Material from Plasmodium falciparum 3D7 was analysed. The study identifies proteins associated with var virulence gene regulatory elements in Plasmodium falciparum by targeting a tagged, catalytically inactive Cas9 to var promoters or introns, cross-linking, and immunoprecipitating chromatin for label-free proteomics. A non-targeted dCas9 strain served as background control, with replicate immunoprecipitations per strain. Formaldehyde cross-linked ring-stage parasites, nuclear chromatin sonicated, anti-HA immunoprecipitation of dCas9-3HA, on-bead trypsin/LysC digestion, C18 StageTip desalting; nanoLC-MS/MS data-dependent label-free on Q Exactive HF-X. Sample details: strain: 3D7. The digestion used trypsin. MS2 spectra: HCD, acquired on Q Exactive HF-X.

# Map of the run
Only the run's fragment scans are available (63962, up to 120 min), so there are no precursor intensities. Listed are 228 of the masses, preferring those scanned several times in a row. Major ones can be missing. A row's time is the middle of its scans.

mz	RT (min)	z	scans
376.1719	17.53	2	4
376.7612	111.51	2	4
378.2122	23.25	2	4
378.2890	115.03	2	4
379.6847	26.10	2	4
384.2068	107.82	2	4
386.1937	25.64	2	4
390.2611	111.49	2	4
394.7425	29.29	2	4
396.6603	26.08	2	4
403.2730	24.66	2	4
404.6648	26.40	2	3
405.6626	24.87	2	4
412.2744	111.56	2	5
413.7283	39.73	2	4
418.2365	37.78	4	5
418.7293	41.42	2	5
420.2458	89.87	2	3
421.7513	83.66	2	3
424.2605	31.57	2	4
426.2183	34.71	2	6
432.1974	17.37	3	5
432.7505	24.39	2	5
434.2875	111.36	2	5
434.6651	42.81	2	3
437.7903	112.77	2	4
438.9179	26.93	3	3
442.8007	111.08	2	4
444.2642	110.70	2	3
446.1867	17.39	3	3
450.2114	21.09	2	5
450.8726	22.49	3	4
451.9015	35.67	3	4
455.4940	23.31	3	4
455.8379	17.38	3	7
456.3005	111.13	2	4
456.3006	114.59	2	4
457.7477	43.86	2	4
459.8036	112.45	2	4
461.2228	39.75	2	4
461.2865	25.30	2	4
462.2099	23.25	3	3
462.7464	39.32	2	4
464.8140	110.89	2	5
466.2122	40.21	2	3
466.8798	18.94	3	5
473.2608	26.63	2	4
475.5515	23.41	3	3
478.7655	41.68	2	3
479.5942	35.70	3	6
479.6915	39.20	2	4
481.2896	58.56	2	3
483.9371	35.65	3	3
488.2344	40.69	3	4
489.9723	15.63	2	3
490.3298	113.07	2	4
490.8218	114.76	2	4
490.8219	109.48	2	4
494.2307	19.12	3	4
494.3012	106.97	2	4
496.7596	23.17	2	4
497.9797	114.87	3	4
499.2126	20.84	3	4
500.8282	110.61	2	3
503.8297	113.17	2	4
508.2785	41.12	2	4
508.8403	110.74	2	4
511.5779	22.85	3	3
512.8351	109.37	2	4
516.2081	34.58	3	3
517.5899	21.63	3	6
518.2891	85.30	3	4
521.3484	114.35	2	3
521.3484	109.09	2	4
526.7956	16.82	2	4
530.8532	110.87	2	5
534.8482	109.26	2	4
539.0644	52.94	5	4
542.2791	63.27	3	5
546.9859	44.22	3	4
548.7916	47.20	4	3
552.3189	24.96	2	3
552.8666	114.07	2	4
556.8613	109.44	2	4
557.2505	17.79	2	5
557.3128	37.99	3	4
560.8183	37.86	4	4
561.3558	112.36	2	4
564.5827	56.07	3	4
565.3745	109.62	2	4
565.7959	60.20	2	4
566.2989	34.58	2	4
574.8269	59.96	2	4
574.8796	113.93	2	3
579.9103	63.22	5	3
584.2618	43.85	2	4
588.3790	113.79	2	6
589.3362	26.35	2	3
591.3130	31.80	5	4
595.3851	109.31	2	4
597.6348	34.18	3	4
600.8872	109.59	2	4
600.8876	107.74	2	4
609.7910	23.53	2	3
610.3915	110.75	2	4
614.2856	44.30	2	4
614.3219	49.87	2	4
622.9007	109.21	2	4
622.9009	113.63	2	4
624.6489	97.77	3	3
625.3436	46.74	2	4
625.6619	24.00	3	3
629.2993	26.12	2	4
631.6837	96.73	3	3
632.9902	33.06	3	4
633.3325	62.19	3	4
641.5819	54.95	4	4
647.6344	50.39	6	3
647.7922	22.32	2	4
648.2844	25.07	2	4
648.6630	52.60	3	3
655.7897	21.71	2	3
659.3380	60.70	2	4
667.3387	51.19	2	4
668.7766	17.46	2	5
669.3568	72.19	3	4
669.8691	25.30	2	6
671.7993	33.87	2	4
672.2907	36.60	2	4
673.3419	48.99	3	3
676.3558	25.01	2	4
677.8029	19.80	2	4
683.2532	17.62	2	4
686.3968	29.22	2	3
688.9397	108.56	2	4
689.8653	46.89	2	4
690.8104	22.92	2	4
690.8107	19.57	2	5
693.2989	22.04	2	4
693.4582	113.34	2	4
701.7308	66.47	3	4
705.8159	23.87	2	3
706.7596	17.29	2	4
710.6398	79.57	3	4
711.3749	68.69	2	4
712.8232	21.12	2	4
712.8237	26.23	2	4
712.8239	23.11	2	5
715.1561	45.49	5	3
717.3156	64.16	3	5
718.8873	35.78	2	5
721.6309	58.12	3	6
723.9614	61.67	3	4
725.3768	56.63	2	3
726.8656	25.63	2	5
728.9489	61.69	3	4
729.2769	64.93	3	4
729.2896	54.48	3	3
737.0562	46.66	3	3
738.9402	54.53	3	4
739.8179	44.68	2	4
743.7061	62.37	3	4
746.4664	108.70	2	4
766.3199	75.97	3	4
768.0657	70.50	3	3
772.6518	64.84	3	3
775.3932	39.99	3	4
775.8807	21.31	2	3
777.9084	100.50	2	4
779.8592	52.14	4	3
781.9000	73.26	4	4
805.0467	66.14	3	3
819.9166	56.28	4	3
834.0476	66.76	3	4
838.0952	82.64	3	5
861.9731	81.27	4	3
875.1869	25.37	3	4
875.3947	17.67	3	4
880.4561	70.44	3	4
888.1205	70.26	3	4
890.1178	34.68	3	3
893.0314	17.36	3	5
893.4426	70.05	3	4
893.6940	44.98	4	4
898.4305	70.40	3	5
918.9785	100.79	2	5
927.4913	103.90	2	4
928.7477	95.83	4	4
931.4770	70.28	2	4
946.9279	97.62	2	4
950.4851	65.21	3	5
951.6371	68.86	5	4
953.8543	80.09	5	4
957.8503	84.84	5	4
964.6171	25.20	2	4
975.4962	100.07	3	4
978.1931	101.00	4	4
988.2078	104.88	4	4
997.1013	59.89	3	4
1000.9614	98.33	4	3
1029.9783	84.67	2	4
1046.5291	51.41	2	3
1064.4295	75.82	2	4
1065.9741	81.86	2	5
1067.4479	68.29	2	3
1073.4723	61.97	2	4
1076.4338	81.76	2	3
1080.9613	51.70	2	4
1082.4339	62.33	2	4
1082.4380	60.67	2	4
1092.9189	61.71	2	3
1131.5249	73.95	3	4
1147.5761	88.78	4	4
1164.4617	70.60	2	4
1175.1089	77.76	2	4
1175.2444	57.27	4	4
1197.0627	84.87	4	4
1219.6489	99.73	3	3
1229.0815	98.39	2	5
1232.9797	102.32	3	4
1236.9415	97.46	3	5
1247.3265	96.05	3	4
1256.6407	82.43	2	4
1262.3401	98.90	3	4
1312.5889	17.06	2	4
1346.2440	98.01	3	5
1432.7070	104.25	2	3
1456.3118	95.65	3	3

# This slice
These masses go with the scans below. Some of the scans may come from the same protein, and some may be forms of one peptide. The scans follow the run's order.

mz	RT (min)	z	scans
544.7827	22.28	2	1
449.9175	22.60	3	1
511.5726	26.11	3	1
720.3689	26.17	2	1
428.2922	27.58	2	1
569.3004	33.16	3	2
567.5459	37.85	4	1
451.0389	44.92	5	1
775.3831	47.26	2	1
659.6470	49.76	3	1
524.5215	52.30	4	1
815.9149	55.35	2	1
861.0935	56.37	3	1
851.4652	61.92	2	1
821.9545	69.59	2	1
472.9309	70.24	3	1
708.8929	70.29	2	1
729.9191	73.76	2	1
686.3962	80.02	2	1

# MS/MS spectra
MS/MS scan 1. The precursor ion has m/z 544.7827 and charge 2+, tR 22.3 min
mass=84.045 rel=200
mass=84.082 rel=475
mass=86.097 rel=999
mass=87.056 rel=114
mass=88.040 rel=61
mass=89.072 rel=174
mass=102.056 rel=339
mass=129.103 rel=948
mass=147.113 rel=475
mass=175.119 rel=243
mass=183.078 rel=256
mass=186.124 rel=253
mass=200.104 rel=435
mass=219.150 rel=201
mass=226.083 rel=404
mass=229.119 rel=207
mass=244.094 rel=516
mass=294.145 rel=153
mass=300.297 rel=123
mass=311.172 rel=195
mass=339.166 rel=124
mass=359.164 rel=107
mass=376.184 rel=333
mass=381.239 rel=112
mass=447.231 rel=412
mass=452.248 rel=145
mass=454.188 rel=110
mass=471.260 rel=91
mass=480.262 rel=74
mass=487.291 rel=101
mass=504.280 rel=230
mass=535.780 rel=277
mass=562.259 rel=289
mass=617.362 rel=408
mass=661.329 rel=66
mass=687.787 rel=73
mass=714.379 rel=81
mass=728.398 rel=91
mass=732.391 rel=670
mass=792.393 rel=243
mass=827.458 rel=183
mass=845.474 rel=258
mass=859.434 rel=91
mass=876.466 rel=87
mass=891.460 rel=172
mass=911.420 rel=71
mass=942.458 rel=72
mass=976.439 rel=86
Possible identities: {"ENIDLKNDK": 0.99}
Source protein: Heat shock protein 70 (PF3D7_1134000, Q8II24)
Fragment assignments:
  84.045 imm E-H2O
  84.082 imm K-NH3
  86.097 imm L/I
  87.056 imm N
  88.040 imm D
  102.056 a1
  129.103 y1-H2O
  147.113 y1
  226.083 b2-H2O
  229.119 internal ID
  244.094 b2
  339.166 b3-H2O
  376.184 y3
  471.260 y8-H2O^2+
  480.262 y8^2+
  504.280 y4
  535.780 precursor-H2O^2+
  617.362 y5
  714.379 y6-H2O
  732.391 y6
  827.458 y7-H2O
  845.474 y7
  942.458 b8

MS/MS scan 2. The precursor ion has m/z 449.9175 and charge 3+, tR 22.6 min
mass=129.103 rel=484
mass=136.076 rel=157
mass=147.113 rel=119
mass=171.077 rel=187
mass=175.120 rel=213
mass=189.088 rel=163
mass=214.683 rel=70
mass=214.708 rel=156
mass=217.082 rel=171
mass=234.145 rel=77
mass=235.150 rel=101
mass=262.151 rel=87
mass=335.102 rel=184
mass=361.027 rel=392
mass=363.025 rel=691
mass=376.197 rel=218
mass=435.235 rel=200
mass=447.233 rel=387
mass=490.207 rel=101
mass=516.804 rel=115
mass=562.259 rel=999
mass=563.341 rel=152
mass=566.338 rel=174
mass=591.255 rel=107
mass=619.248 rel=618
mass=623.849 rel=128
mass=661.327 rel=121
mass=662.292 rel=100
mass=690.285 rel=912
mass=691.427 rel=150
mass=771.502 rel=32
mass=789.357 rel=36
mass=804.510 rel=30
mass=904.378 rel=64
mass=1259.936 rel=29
Possible identities: {"TDVNNLKKPYR": 0.99}
Source protein: Signal recognition particle subunit SRP68 (PF3D7_0621900, C6KT56)
Fragment assignments:
  136.076 imm Y
  175.120 y1
  189.088 a2
  217.082 b2
  435.235 y3
  516.804 y8^2+
  566.338 y9^2+
  623.849 y10^2+
  691.427 y5
  804.510 y6

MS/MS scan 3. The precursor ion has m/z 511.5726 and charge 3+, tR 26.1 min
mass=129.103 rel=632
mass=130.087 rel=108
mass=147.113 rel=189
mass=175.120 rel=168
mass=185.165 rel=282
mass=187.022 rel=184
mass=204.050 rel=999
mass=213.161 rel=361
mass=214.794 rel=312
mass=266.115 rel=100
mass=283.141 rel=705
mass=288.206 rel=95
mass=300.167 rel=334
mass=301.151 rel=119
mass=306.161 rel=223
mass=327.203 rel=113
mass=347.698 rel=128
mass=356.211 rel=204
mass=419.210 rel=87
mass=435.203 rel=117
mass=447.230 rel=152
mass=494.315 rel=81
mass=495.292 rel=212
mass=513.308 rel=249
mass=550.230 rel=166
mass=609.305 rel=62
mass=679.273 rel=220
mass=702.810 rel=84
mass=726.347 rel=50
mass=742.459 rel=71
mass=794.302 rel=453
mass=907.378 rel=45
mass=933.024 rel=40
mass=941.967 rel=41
Possible identities: {"KDREPIDEDEMR": 0.99}
Source protein: DNA/RNA-binding protein ALBA1 (ALBA1, Q8IAX8)
Fragment assignments:
  175.120 y1
  306.161 y2
  419.210 b7-NH3^2+
  435.203 y3
  550.230 y4
  609.305 b5-NH3
  679.273 y5
  702.810 y11^2+
  794.302 y6
  907.378 y7

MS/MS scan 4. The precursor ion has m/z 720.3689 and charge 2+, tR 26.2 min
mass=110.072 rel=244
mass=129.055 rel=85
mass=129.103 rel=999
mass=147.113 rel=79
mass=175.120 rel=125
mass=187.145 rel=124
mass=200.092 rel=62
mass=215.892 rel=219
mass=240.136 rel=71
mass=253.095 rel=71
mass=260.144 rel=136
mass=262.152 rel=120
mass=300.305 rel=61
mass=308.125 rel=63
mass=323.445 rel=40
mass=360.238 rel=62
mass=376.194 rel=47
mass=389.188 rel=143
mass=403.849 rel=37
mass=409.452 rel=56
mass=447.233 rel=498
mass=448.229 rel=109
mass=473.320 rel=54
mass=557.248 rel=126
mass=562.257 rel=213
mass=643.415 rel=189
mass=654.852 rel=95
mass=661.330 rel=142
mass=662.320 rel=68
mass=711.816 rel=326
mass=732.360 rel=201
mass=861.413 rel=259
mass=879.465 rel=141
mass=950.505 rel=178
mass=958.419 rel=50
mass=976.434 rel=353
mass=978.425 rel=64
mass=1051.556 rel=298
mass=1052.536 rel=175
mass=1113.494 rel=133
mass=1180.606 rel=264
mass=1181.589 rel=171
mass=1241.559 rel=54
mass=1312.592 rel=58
Possible identities: {"MKETAENYLGRK": 0.99}
Source protein: Heat shock protein 70 (PF3D7_1134000, Q8II24)
Fragment assignments:
  129.103 y1-H2O
  147.113 y1
  260.144 b2
  360.238 y3
  389.188 b3
  473.320 y4
  654.852 y11^2+
  879.465 y7
  950.505 y8
  1051.556 y9
  1180.606 y10

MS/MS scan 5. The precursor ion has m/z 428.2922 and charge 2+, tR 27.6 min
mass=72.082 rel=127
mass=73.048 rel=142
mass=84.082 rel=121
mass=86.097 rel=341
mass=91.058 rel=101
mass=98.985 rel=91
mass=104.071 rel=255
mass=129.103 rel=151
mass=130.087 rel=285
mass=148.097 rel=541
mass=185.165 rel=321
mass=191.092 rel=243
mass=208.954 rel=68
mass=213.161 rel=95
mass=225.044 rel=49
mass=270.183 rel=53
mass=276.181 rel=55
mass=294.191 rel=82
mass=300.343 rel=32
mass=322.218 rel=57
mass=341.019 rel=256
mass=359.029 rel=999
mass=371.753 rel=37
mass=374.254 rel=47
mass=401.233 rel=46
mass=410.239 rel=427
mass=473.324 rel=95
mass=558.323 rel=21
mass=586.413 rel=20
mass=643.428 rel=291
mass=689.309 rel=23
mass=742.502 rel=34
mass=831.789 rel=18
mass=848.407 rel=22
Possible identities: {"LVGIVAKR": 0.99}
Source protein: Heat shock protein 70 (PF3D7_1134000, Q8II24)
Fragment assignments:
  72.082 imm V
  84.082 imm K-NH3
  86.097 imm L/I
  185.165 a2
  213.161 b2
  270.183 b3
  322.218 y6^2+
  371.753 y7^2+
  374.254 y3
  473.324 y4
  586.413 y5
  643.428 y6
  742.502 y7

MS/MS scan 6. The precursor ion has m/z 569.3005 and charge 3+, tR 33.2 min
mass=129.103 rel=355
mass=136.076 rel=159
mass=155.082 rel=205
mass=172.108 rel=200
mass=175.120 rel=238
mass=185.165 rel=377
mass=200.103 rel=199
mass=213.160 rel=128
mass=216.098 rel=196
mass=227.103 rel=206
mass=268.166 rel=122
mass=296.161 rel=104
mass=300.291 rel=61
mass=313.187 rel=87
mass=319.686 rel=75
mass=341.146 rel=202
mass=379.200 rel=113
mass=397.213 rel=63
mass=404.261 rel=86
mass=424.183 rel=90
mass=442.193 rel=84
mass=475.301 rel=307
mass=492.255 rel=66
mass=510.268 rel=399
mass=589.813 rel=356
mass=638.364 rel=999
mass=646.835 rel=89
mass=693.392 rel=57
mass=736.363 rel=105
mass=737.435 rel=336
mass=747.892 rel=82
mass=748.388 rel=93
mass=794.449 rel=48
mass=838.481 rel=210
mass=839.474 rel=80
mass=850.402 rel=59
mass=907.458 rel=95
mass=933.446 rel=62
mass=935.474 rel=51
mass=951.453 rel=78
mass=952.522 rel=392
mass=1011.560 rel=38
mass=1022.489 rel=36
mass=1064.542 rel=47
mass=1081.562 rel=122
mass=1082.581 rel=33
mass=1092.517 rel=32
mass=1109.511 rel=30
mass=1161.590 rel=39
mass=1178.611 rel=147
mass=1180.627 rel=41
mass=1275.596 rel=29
Possible identities: {"QAITNPENTVYATKR": 0.99}
Source protein: Heat shock protein 70 (PF3D7_1134000, Q8II24)
Fragment assignments:
  136.076 imm Y
  172.108 a2
  175.120 y1
  200.103 b2
  216.098 internal TN
  227.103 internal PE
  296.161 b3-NH3
  313.187 b3
  319.686 y5^2+
  341.146 internal NPE
  397.213 b4-NH3
  404.261 y3
  442.193 internal TNPE
  475.301 y4
  510.268 b5-H2O
  589.813 y10^2+
  638.364 y5
  646.835 y11^2+
  736.363 b7-H2O
  737.435 y6
  838.481 y7
  850.402 b8-H2O
  951.453 b9-H2O
  952.522 y8
  1064.542 y9-NH3
  1081.562 y9
  1161.590 y10-NH3
  1178.611 y10

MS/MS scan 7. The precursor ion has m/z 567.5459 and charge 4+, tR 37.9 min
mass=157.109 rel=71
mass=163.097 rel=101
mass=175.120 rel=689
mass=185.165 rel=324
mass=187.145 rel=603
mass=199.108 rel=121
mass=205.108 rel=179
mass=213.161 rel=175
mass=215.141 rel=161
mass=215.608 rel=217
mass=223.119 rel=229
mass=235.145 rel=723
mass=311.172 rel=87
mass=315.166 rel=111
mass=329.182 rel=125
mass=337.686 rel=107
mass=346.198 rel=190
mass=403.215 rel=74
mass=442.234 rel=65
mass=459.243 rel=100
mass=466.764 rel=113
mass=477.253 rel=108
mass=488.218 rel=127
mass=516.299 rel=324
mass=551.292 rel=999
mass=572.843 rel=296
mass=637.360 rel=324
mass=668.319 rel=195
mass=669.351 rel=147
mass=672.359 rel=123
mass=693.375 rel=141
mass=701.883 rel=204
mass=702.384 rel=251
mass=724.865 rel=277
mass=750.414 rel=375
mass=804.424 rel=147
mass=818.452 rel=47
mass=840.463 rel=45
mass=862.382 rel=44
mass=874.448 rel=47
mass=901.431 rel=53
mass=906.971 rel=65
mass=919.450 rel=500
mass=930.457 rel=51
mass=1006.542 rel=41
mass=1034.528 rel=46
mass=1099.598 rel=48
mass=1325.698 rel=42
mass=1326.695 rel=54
Possible identities: {"YVKEM[Oxidation]TPEEIVNSRPFRR": 0.90}
Source protein: DNA/RNA-binding protein ALBA1 (ALBA1, Q8IAX8)
Fragment assignments:
  157.109 y1-H2O
  175.120 y1
  235.145 a2
  466.764 y7^2+
  516.299 y8^2+
  572.843 y9^2+
  637.360 y10^2+
  668.319 b11^2+
  693.375 y11-NH3^2+
  701.883 y11^2+
  702.384 y11^2+ 13C
  750.414 y12^2+
  874.448 y14^2+
  930.457 y15-NH3^2+

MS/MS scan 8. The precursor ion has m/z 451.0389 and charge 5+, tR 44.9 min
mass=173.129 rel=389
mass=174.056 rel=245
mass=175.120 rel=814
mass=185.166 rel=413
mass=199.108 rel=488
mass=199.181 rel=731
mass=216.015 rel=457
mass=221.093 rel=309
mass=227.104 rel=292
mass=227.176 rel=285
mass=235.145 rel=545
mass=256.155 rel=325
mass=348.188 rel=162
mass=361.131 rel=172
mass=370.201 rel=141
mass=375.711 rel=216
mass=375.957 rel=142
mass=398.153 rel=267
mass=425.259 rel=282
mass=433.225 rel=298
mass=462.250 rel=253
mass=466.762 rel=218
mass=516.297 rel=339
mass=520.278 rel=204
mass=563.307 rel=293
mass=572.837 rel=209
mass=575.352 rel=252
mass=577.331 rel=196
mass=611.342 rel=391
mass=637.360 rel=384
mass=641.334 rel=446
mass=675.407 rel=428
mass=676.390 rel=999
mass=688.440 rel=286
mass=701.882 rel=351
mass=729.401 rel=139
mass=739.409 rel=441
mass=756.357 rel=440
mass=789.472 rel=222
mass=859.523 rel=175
Relative to scan 7, the neutral mass is about 16.00 Da lighter. The peaks in common include scan 7's y1, y7^2+, y8^2+, y9^2+, y10^2+ and y11^2+.
Possible identities: {"YVKEMTPEEIVNSRPFRR": 0.90}
Source protein: DNA/RNA-binding protein ALBA1 (ALBA1, Q8IAX8)
Fragment assignments:
  175.120 y1
  235.145 a2
  466.762 y7^2+
  516.297 y8^2+
  520.278 b4
  572.837 y9^2+
  637.360 y10^2+
  701.882 y11^2+

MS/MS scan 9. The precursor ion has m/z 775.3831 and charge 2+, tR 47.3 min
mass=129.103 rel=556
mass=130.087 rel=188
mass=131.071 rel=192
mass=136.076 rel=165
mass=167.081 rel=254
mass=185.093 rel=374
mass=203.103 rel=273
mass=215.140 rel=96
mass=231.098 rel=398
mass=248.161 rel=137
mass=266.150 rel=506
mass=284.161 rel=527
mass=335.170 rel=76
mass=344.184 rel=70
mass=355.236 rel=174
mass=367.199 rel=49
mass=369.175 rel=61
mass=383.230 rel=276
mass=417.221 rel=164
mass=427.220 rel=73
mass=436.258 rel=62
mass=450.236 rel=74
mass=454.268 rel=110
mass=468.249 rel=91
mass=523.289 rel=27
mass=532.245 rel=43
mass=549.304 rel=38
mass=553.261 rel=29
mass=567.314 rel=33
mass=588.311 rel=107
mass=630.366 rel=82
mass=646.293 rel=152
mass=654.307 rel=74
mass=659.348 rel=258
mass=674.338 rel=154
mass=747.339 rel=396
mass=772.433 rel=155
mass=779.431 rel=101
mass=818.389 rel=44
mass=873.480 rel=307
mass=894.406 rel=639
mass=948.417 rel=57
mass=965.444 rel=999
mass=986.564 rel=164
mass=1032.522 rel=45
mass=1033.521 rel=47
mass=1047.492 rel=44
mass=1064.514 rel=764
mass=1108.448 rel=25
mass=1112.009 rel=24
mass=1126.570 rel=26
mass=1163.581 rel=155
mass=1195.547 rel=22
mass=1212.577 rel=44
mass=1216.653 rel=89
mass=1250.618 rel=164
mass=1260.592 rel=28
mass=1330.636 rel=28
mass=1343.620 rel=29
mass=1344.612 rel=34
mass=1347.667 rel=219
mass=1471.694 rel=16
Possible identities: {"TTPSVVAFTNDNQR": 0.99}
Source protein: Heat shock protein 70 (PF3D7_1134000, Q8II24)
Fragment assignments:
  185.093 b2-H2O
  203.103 b2
  266.150 internal PSV-H2O
  284.161 internal PSV
  369.175 b4-H2O
  383.230 internal PSVV
  417.221 y3
  454.268 internal PSVVA
  468.249 b5-H2O
  532.245 y4
  567.314 b6-H2O
  646.293 y5
  674.338 y12^2+
  747.339 y6
  894.406 y7
  948.417 y8-NH3
  965.444 y8
  1047.492 y9-NH3
  1064.514 y9
  1163.581 y10
  1250.618 y11
  1330.636 y12-NH3
  1347.667 y12

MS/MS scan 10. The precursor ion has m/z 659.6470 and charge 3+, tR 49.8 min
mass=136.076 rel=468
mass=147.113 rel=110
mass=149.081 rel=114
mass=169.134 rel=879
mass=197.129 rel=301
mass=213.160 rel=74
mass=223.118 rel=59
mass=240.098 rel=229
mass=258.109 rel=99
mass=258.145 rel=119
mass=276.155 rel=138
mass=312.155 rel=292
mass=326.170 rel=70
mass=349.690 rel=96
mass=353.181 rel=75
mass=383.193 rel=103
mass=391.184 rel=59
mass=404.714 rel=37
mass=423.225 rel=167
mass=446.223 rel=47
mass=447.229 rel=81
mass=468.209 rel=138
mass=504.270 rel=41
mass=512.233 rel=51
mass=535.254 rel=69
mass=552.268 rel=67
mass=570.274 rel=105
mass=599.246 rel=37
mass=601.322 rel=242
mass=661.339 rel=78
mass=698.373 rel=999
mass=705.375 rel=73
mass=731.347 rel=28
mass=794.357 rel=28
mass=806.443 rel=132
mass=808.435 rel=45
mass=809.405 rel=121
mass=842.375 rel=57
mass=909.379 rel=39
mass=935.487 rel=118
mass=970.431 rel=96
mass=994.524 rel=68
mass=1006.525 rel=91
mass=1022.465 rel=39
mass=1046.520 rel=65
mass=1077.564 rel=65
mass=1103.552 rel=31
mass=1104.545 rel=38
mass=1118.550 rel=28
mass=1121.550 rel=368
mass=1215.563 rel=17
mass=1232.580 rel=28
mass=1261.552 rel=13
Possible identities: {"EQLDMKDAGYQPPLDEK": 0.99}
Source protein: DNA/RNA-binding protein ALBA1 (ALBA1, Q8IAX8)
Fragment assignments:
  136.076 imm Y
  147.113 y1
  240.098 b2-H2O
  258.109 b2
  258.145 y2-H2O
  276.155 y2
  326.170 internal PLD
  349.690 y6^2+
  353.181 b3-H2O
  391.184 y3
  404.714 y7-H2O^2+
  423.225 internal PPLD
  468.209 b4-H2O
  504.270 y4
  552.268 internal PPLDE
  599.246 b5-H2O
  601.322 y5
  698.373 y6
  809.405 y7-NH3
  842.375 b7-H2O
  970.431 b9-H2O
  1046.520 y9
  1215.563 y11-NH3
  1232.580 y11
  1261.552 b11-H2O

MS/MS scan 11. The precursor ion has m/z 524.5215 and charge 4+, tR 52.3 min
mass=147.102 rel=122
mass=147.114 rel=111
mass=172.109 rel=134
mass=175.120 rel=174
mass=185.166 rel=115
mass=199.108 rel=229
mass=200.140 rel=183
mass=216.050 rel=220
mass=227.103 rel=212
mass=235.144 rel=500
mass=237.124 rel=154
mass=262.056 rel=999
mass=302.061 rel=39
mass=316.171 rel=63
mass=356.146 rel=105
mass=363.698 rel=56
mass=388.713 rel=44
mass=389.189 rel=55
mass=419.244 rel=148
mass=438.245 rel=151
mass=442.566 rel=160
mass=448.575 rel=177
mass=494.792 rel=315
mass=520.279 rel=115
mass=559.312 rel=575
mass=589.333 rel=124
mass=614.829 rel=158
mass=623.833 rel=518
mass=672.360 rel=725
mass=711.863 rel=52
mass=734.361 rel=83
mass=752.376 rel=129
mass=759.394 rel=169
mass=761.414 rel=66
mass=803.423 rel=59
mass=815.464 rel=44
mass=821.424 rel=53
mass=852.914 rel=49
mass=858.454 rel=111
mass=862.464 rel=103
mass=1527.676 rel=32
Against scan 8, the neutral mass is about 156.10 Da lighter. Shared peaks include that scan's b4 and y1. Shifted by that mass, divided by the ion's charge: that scan's y7^2+ to 388.713 (y6^2+ here), y8^2+ to 438.245 (y7^2+ here), y9^2+ to 494.792 (y8^2+ here), y10^2+ to 559.312 (y9^2+ here), y11^2+ to 623.833 (y10^2+ here).
Possible identities: {"YVKEMTPEEIVNSRPFR": 0.99}
Source protein: DNA/RNA-binding protein ALBA1 (ALBA1, Q8IAX8)
Fragment assignments:
  175.120 y1
  199.108 internal TP
  227.103 internal PE
  235.144 a2
  356.146 internal PEE
  388.713 y6^2+
  389.189 internal KEM
  419.244 y3
  438.245 y7^2+
  448.575 y11^3+
  494.792 y8^2+
  520.279 b4
  559.312 y9^2+
  614.829 y10-H2O^2+
  623.833 y10^2+
  672.360 y11^2+
  734.361 b6-H2O
  752.376 b6
  759.394 y6-NH3
  858.454 y7-NH3

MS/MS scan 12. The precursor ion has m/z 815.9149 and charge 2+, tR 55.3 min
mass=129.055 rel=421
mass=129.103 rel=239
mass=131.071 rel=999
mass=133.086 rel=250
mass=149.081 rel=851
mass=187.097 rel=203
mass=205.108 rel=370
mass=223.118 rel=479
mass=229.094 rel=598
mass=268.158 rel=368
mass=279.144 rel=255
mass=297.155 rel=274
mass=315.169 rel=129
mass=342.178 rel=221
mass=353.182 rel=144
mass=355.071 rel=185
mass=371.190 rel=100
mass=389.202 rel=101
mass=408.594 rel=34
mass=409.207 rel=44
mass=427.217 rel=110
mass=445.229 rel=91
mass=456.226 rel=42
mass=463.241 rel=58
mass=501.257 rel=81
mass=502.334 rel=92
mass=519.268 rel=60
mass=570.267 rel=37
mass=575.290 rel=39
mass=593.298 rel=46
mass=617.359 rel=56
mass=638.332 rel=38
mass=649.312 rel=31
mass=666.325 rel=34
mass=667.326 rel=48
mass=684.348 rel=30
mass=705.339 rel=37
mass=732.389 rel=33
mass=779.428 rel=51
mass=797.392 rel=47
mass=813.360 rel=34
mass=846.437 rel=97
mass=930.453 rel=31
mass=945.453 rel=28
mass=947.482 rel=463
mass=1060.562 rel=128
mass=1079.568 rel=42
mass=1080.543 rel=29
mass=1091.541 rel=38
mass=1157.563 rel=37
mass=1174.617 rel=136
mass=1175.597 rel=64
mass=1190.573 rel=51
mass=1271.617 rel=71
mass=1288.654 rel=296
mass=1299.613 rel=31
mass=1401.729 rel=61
Possible identities: {"NNINNITNDDTLLR via the M+1 peak": 0.99}
Source protein: Uncharacterized protein (PF3D7_1308400, C0H5A6)
Fragment assignments:
  229.094 b2
  342.178 b3
  456.226 b4
  502.334 y4
  570.267 b5
  617.359 y5
  666.325 b6-NH3
  667.326 b6-NH3 13C
  732.389 y6
  846.437 y7
  930.453 y8-NH3
  947.482 y8
  1060.562 y9
  1157.563 y10-NH3
  1174.617 y10
  1271.617 y11-NH3
  1288.654 y11
  1401.729 y12

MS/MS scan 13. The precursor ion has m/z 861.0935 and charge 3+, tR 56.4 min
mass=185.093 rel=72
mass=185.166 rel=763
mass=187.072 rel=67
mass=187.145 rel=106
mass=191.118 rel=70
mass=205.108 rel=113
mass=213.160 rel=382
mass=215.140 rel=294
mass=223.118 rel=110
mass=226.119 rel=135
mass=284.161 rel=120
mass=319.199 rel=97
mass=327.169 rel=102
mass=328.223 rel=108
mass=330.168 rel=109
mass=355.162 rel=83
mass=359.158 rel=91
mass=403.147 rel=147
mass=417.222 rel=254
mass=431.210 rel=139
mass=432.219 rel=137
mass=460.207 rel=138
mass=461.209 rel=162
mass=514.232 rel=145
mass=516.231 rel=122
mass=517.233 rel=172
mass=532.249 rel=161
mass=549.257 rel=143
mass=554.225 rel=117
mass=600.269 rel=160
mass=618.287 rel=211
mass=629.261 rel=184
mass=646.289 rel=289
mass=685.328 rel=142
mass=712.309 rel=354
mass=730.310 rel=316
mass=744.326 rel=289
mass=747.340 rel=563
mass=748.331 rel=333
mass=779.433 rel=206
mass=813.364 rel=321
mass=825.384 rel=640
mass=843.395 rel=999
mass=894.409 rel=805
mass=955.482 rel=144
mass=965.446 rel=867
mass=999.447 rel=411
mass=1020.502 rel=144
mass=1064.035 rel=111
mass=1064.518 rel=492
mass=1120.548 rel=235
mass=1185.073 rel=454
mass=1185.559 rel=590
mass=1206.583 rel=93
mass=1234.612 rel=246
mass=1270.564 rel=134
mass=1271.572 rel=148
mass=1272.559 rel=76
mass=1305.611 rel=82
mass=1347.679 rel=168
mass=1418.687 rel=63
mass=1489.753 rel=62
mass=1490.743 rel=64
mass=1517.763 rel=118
Compared with scan 9, this peptide measures about 1031.51 Da heavier. The peaks in common include scan 9's y3, y4, y5, y6, y7, y8, y9 and y12. Shifted by that mass: that scan's b2 to 1234.612 (b11 here).
Possible identities: {"VIENSEGFRTTPSVVAFTNDNQR": 0.99}
Source protein: Heat shock protein 70 (PF3D7_1134000, Q8II24)
Fragment assignments:
  185.093 internal PS
  185.166 a2
  187.072 internal EG
  213.160 b2
  284.161 internal PSV
  417.222 y3
  532.249 y4
  629.261 y5-NH3
  646.289 y5
  730.310 y6-NH3
  747.340 y6
  894.409 y7
  955.482 y17^2+
  965.446 y8
  1064.518 y9
  1120.548 y20^2+
  1185.073 y21^2+
  1234.612 b11
  1347.679 y12
  1418.687 b13
  1517.763 b14

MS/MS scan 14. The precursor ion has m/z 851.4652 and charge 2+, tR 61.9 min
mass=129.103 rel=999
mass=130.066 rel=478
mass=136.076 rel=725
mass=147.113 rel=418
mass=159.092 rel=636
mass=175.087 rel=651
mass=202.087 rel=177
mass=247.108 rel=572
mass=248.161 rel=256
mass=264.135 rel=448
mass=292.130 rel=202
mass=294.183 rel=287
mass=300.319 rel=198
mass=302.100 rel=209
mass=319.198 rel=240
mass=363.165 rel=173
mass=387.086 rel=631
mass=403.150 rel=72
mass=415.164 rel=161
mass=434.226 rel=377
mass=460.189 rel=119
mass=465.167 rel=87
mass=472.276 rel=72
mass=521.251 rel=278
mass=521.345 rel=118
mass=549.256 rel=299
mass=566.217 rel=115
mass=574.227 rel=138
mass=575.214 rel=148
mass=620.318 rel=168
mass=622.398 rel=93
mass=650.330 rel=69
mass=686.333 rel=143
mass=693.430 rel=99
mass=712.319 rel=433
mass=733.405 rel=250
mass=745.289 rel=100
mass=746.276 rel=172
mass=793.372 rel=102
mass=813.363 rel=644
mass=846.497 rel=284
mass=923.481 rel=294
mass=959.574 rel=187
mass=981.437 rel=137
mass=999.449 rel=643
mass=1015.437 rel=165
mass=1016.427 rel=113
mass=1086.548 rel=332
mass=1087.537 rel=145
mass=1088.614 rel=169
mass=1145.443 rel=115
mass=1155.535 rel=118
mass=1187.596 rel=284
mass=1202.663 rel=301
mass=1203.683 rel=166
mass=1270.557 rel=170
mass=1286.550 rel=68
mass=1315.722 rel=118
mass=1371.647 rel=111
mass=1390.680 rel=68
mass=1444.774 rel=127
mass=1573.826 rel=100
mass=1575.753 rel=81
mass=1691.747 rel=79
Possible identities: {"KEEINEIILVGGMTR": 0.90}
Source protein: Heat shock protein 70 (PF3D7_1134000, Q8II24)
Fragment assignments:
  521.251 y5
  620.318 y6
  733.405 y7
  846.497 y8
  959.574 y9
  1088.614 y10
  1202.663 y11
  1444.774 y13
  1573.826 y14

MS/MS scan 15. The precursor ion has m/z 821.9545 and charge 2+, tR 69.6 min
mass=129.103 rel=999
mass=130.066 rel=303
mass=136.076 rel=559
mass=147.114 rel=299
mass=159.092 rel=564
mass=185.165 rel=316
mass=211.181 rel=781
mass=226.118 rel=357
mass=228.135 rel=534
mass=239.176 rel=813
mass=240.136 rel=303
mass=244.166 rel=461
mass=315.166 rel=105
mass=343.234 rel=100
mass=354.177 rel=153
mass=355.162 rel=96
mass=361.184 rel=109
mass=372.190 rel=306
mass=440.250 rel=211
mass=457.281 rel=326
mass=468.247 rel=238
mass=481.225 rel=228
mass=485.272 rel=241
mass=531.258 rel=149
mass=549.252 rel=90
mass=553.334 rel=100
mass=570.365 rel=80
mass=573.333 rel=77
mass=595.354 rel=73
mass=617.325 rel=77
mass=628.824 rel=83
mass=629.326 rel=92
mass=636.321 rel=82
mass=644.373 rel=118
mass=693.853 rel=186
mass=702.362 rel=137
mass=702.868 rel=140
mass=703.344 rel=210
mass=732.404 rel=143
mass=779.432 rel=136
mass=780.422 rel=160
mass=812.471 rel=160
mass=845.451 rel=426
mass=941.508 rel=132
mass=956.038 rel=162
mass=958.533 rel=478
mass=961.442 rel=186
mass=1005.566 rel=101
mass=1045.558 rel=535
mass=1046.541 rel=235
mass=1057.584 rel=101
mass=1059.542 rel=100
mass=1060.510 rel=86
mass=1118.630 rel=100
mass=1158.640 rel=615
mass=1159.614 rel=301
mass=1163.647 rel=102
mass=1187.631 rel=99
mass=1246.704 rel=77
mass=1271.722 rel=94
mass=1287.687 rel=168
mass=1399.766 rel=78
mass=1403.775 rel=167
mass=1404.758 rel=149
Possible identities: {"GSLNIISSSDVINVPK": 0.99}
Source protein: Uncharacterized protein (PF3D7_1308400, C0H5A6)
Fragment assignments:
  129.103 y1-H2O
  147.114 y1
  240.136 b3-H2O
  244.166 y2
  315.166 internal SLN
  343.234 y3
  354.177 b4-H2O
  355.162 b4-NH3
  372.190 b4
  440.250 y4-NH3
  457.281 y4
  468.247 b5-NH3
  485.272 b5
  553.334 y5-NH3
  570.365 y5
  941.508 y9-NH3
  958.533 y9
  1045.558 y10
  1158.640 y11
  1271.722 y12
  1399.766 b14

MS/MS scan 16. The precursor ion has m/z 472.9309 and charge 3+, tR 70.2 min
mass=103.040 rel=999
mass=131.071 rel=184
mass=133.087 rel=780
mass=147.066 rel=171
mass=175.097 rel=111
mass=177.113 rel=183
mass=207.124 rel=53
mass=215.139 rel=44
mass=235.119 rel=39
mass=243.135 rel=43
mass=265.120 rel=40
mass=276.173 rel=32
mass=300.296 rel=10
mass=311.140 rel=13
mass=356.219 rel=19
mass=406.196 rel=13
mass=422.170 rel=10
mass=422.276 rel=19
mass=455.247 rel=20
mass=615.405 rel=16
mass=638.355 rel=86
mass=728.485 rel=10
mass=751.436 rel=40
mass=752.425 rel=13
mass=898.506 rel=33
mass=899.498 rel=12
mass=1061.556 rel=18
Possible identities: {"ILEYFISEFKK": 0.90}
Source protein: Heat shock protein 70 (PF3D7_1134000, Q8II24)
Fragment assignments:
  356.219 b3
  422.276 y3
  638.355 y5
  751.436 y6
  898.506 y7

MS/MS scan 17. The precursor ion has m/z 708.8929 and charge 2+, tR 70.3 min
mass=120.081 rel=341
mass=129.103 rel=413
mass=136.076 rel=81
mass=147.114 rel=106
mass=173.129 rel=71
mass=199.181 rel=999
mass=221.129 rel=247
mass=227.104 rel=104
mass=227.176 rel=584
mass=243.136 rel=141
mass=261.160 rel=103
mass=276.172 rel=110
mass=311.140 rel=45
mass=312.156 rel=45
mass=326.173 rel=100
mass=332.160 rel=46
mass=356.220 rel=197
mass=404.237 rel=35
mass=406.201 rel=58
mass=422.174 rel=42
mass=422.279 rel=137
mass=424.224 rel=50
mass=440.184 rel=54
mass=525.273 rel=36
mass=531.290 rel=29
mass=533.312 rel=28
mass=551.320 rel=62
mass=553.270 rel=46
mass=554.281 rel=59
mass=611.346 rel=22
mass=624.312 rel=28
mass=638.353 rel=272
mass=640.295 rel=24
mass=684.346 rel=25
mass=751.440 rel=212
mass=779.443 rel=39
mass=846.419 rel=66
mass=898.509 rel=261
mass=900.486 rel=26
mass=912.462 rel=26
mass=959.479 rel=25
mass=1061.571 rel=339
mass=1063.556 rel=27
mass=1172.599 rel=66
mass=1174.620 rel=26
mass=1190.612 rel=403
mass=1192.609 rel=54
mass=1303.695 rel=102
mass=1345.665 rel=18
The same neutral mass as scan 16, at another charge and at about the same time. The peaks in common include scan 16's b3, y3, y5, y6 and y7.
Possible identities: {"ILEYFISEFKK": 0.99}
Source protein: Heat shock protein 70 (PF3D7_1134000, Q8II24)
Fragment assignments:
  120.081 imm F
  129.103 y1-H2O
  136.076 imm Y
  147.114 y1
  199.181 a2
  227.176 b2
  243.136 internal LE
  261.160 internal FI
  276.172 internal FK
  311.140 internal YF
  356.220 b3
  406.201 internal LEY
  422.174 internal EYF-H2O
  422.279 y3
  424.224 internal YFI
  440.184 internal EYF
  531.290 y8^2+
  533.312 y4-H2O
  551.320 y4
  553.270 internal LEYF
  638.353 y5
  751.440 y6
  779.443 b6
  898.509 y7
  1061.571 y8
  1172.599 y9-H2O
  1190.612 y9
  1303.695 y10

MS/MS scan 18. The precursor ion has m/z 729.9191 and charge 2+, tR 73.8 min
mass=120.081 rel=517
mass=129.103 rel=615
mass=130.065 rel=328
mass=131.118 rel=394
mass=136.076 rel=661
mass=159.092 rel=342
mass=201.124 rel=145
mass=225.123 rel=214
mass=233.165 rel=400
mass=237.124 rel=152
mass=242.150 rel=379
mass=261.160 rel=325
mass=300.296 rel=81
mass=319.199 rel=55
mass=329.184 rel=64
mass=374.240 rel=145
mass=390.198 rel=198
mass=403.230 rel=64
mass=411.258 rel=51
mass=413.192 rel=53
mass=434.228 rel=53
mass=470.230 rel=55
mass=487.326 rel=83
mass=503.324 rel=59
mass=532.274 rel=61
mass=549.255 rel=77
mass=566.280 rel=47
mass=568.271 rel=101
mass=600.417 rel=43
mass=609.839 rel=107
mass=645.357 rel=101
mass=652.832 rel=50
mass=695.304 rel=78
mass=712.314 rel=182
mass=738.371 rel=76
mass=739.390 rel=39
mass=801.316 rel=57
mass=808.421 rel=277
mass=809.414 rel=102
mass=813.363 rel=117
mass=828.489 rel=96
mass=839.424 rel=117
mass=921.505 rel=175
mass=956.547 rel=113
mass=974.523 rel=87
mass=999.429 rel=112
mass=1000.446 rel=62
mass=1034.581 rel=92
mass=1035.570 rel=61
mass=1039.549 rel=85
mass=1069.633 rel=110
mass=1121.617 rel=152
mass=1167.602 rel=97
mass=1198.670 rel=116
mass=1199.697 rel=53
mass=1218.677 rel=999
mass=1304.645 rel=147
Possible identities: {"IFEIQNNIINIK": 0.99}
Source protein: Tetratricopeptide repeat protein, putative (PF3D7_0921600, Q8I2T7)
Fragment assignments:
  120.081 imm F
  129.103 y1-H2O
  233.165 a2
  261.160 b2
  374.240 y3
  390.198 b3
  487.326 y4
  600.417 y5
  828.489 y7
  956.547 y8
  1069.633 y9
  1198.670 y10

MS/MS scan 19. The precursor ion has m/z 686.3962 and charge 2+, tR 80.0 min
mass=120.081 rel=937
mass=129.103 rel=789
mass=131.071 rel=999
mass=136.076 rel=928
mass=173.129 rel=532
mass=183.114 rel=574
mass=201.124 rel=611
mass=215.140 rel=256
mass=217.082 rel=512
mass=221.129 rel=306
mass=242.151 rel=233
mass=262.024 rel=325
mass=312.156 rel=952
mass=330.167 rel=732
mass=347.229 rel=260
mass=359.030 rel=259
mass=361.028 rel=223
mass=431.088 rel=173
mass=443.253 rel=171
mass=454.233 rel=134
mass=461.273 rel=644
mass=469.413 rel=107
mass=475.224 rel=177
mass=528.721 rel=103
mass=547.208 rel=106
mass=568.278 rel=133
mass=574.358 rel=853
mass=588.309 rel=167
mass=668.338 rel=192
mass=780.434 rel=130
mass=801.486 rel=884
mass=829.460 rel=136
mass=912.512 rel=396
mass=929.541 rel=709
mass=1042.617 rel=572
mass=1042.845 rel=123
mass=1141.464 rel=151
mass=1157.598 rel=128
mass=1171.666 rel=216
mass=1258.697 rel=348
Possible identities: {"ISELQNIINSLK": 0.99}
Source protein: K Homology domain-containing protein (PF3D7_1359600, A0A5K1K8U0)
Fragment assignments:
  129.103 y1-H2O
  173.129 a2
  183.114 b2-H2O
  201.124 b2
  217.082 internal SE
  242.151 internal LQ
  312.156 b3-H2O
  330.167 b3
  347.229 y3
  443.253 b4
  461.273 y4
  574.358 y5
  780.434 b7-H2O
  801.486 y7
  912.512 y8-NH3
  929.541 y8
  1042.617 y9
  1171.666 y10
  1258.697 y11

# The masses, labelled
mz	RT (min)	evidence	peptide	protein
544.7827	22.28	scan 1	ENIDLKNDK	Heat shock protein 70 (Q8II24)
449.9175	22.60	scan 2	TDVNNLKKPYR	Signal recognition particle subunit SRP68 (C6KT56)
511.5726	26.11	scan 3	KDREPIDEDEMR	ALBA1
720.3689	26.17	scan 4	MKETAENYLGRK	Heat shock protein 70 (Q8II24)
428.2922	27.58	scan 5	LVGIVAKR	Heat shock protein 70 (Q8II24)
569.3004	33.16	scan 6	QAITNPENTVYATKR	Heat shock protein 70 (Q8II24)
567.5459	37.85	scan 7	YVKEM[Oxidation]TPEEIVNSRPFRR	ALBA1
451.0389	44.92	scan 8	YVKEMTPEEIVNSRPFRR	ALBA1
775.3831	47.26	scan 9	TTPSVVAFTNDNQR	Heat shock protein 70 (Q8II24)
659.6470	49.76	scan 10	EQLDMKDAGYQPPLDEK	ALBA1
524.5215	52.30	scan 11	YVKEMTPEEIVNSRPFR	ALBA1
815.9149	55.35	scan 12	NNINNITNDDTLLR via the M+1 peak	Uncharacterized protein (C0H5A6)
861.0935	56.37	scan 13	VIENSEGFRTTPSVVAFTNDNQR	Heat shock protein 70 (Q8II24)
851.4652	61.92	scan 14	KEEINEIILVGGMTR	Heat shock protein 70 (Q8II24)
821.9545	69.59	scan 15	GSLNIISSSDVINVPK	Uncharacterized protein (C0H5A6)
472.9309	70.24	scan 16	ILEYFISEFKK	Heat shock protein 70 (Q8II24)
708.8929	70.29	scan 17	ILEYFISEFKK	Heat shock protein 70 (Q8II24)
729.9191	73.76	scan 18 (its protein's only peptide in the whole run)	IFEIQNNIINIK	Tetratricopeptide repeat protein, putative (Q8I2T7) (rests on one peptide)
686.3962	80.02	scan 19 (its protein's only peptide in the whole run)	ISELQNIINSLK	K Homology domain-containing protein (A0A5K1K8U0) (rests on one peptide)

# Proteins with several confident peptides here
- Scans 1, 4, 5, 6, 9, 13, 14, 16 and 17: 8 peptides of Heat shock protein 70 (PF3D7_1134000, Q8II24). These scans cover residues 65-110, 162-173, 270-280, 282-290 and 365-379 of its 663 residues.
- Scans 3, 7, 8, 10 and 11: 4 peptides of DNA/RNA-binding protein ALBA1 (ALBA1, Q8IAX8). These scans cover residues 3-14 and 107-141 of its 248 residues.
- Scans 12 and 15: 2 peptides of Uncharacterized protein (PF3D7_1308400, C0H5A6). These scans cover residues 802-817 and 4148-4161 of its 6147 residues.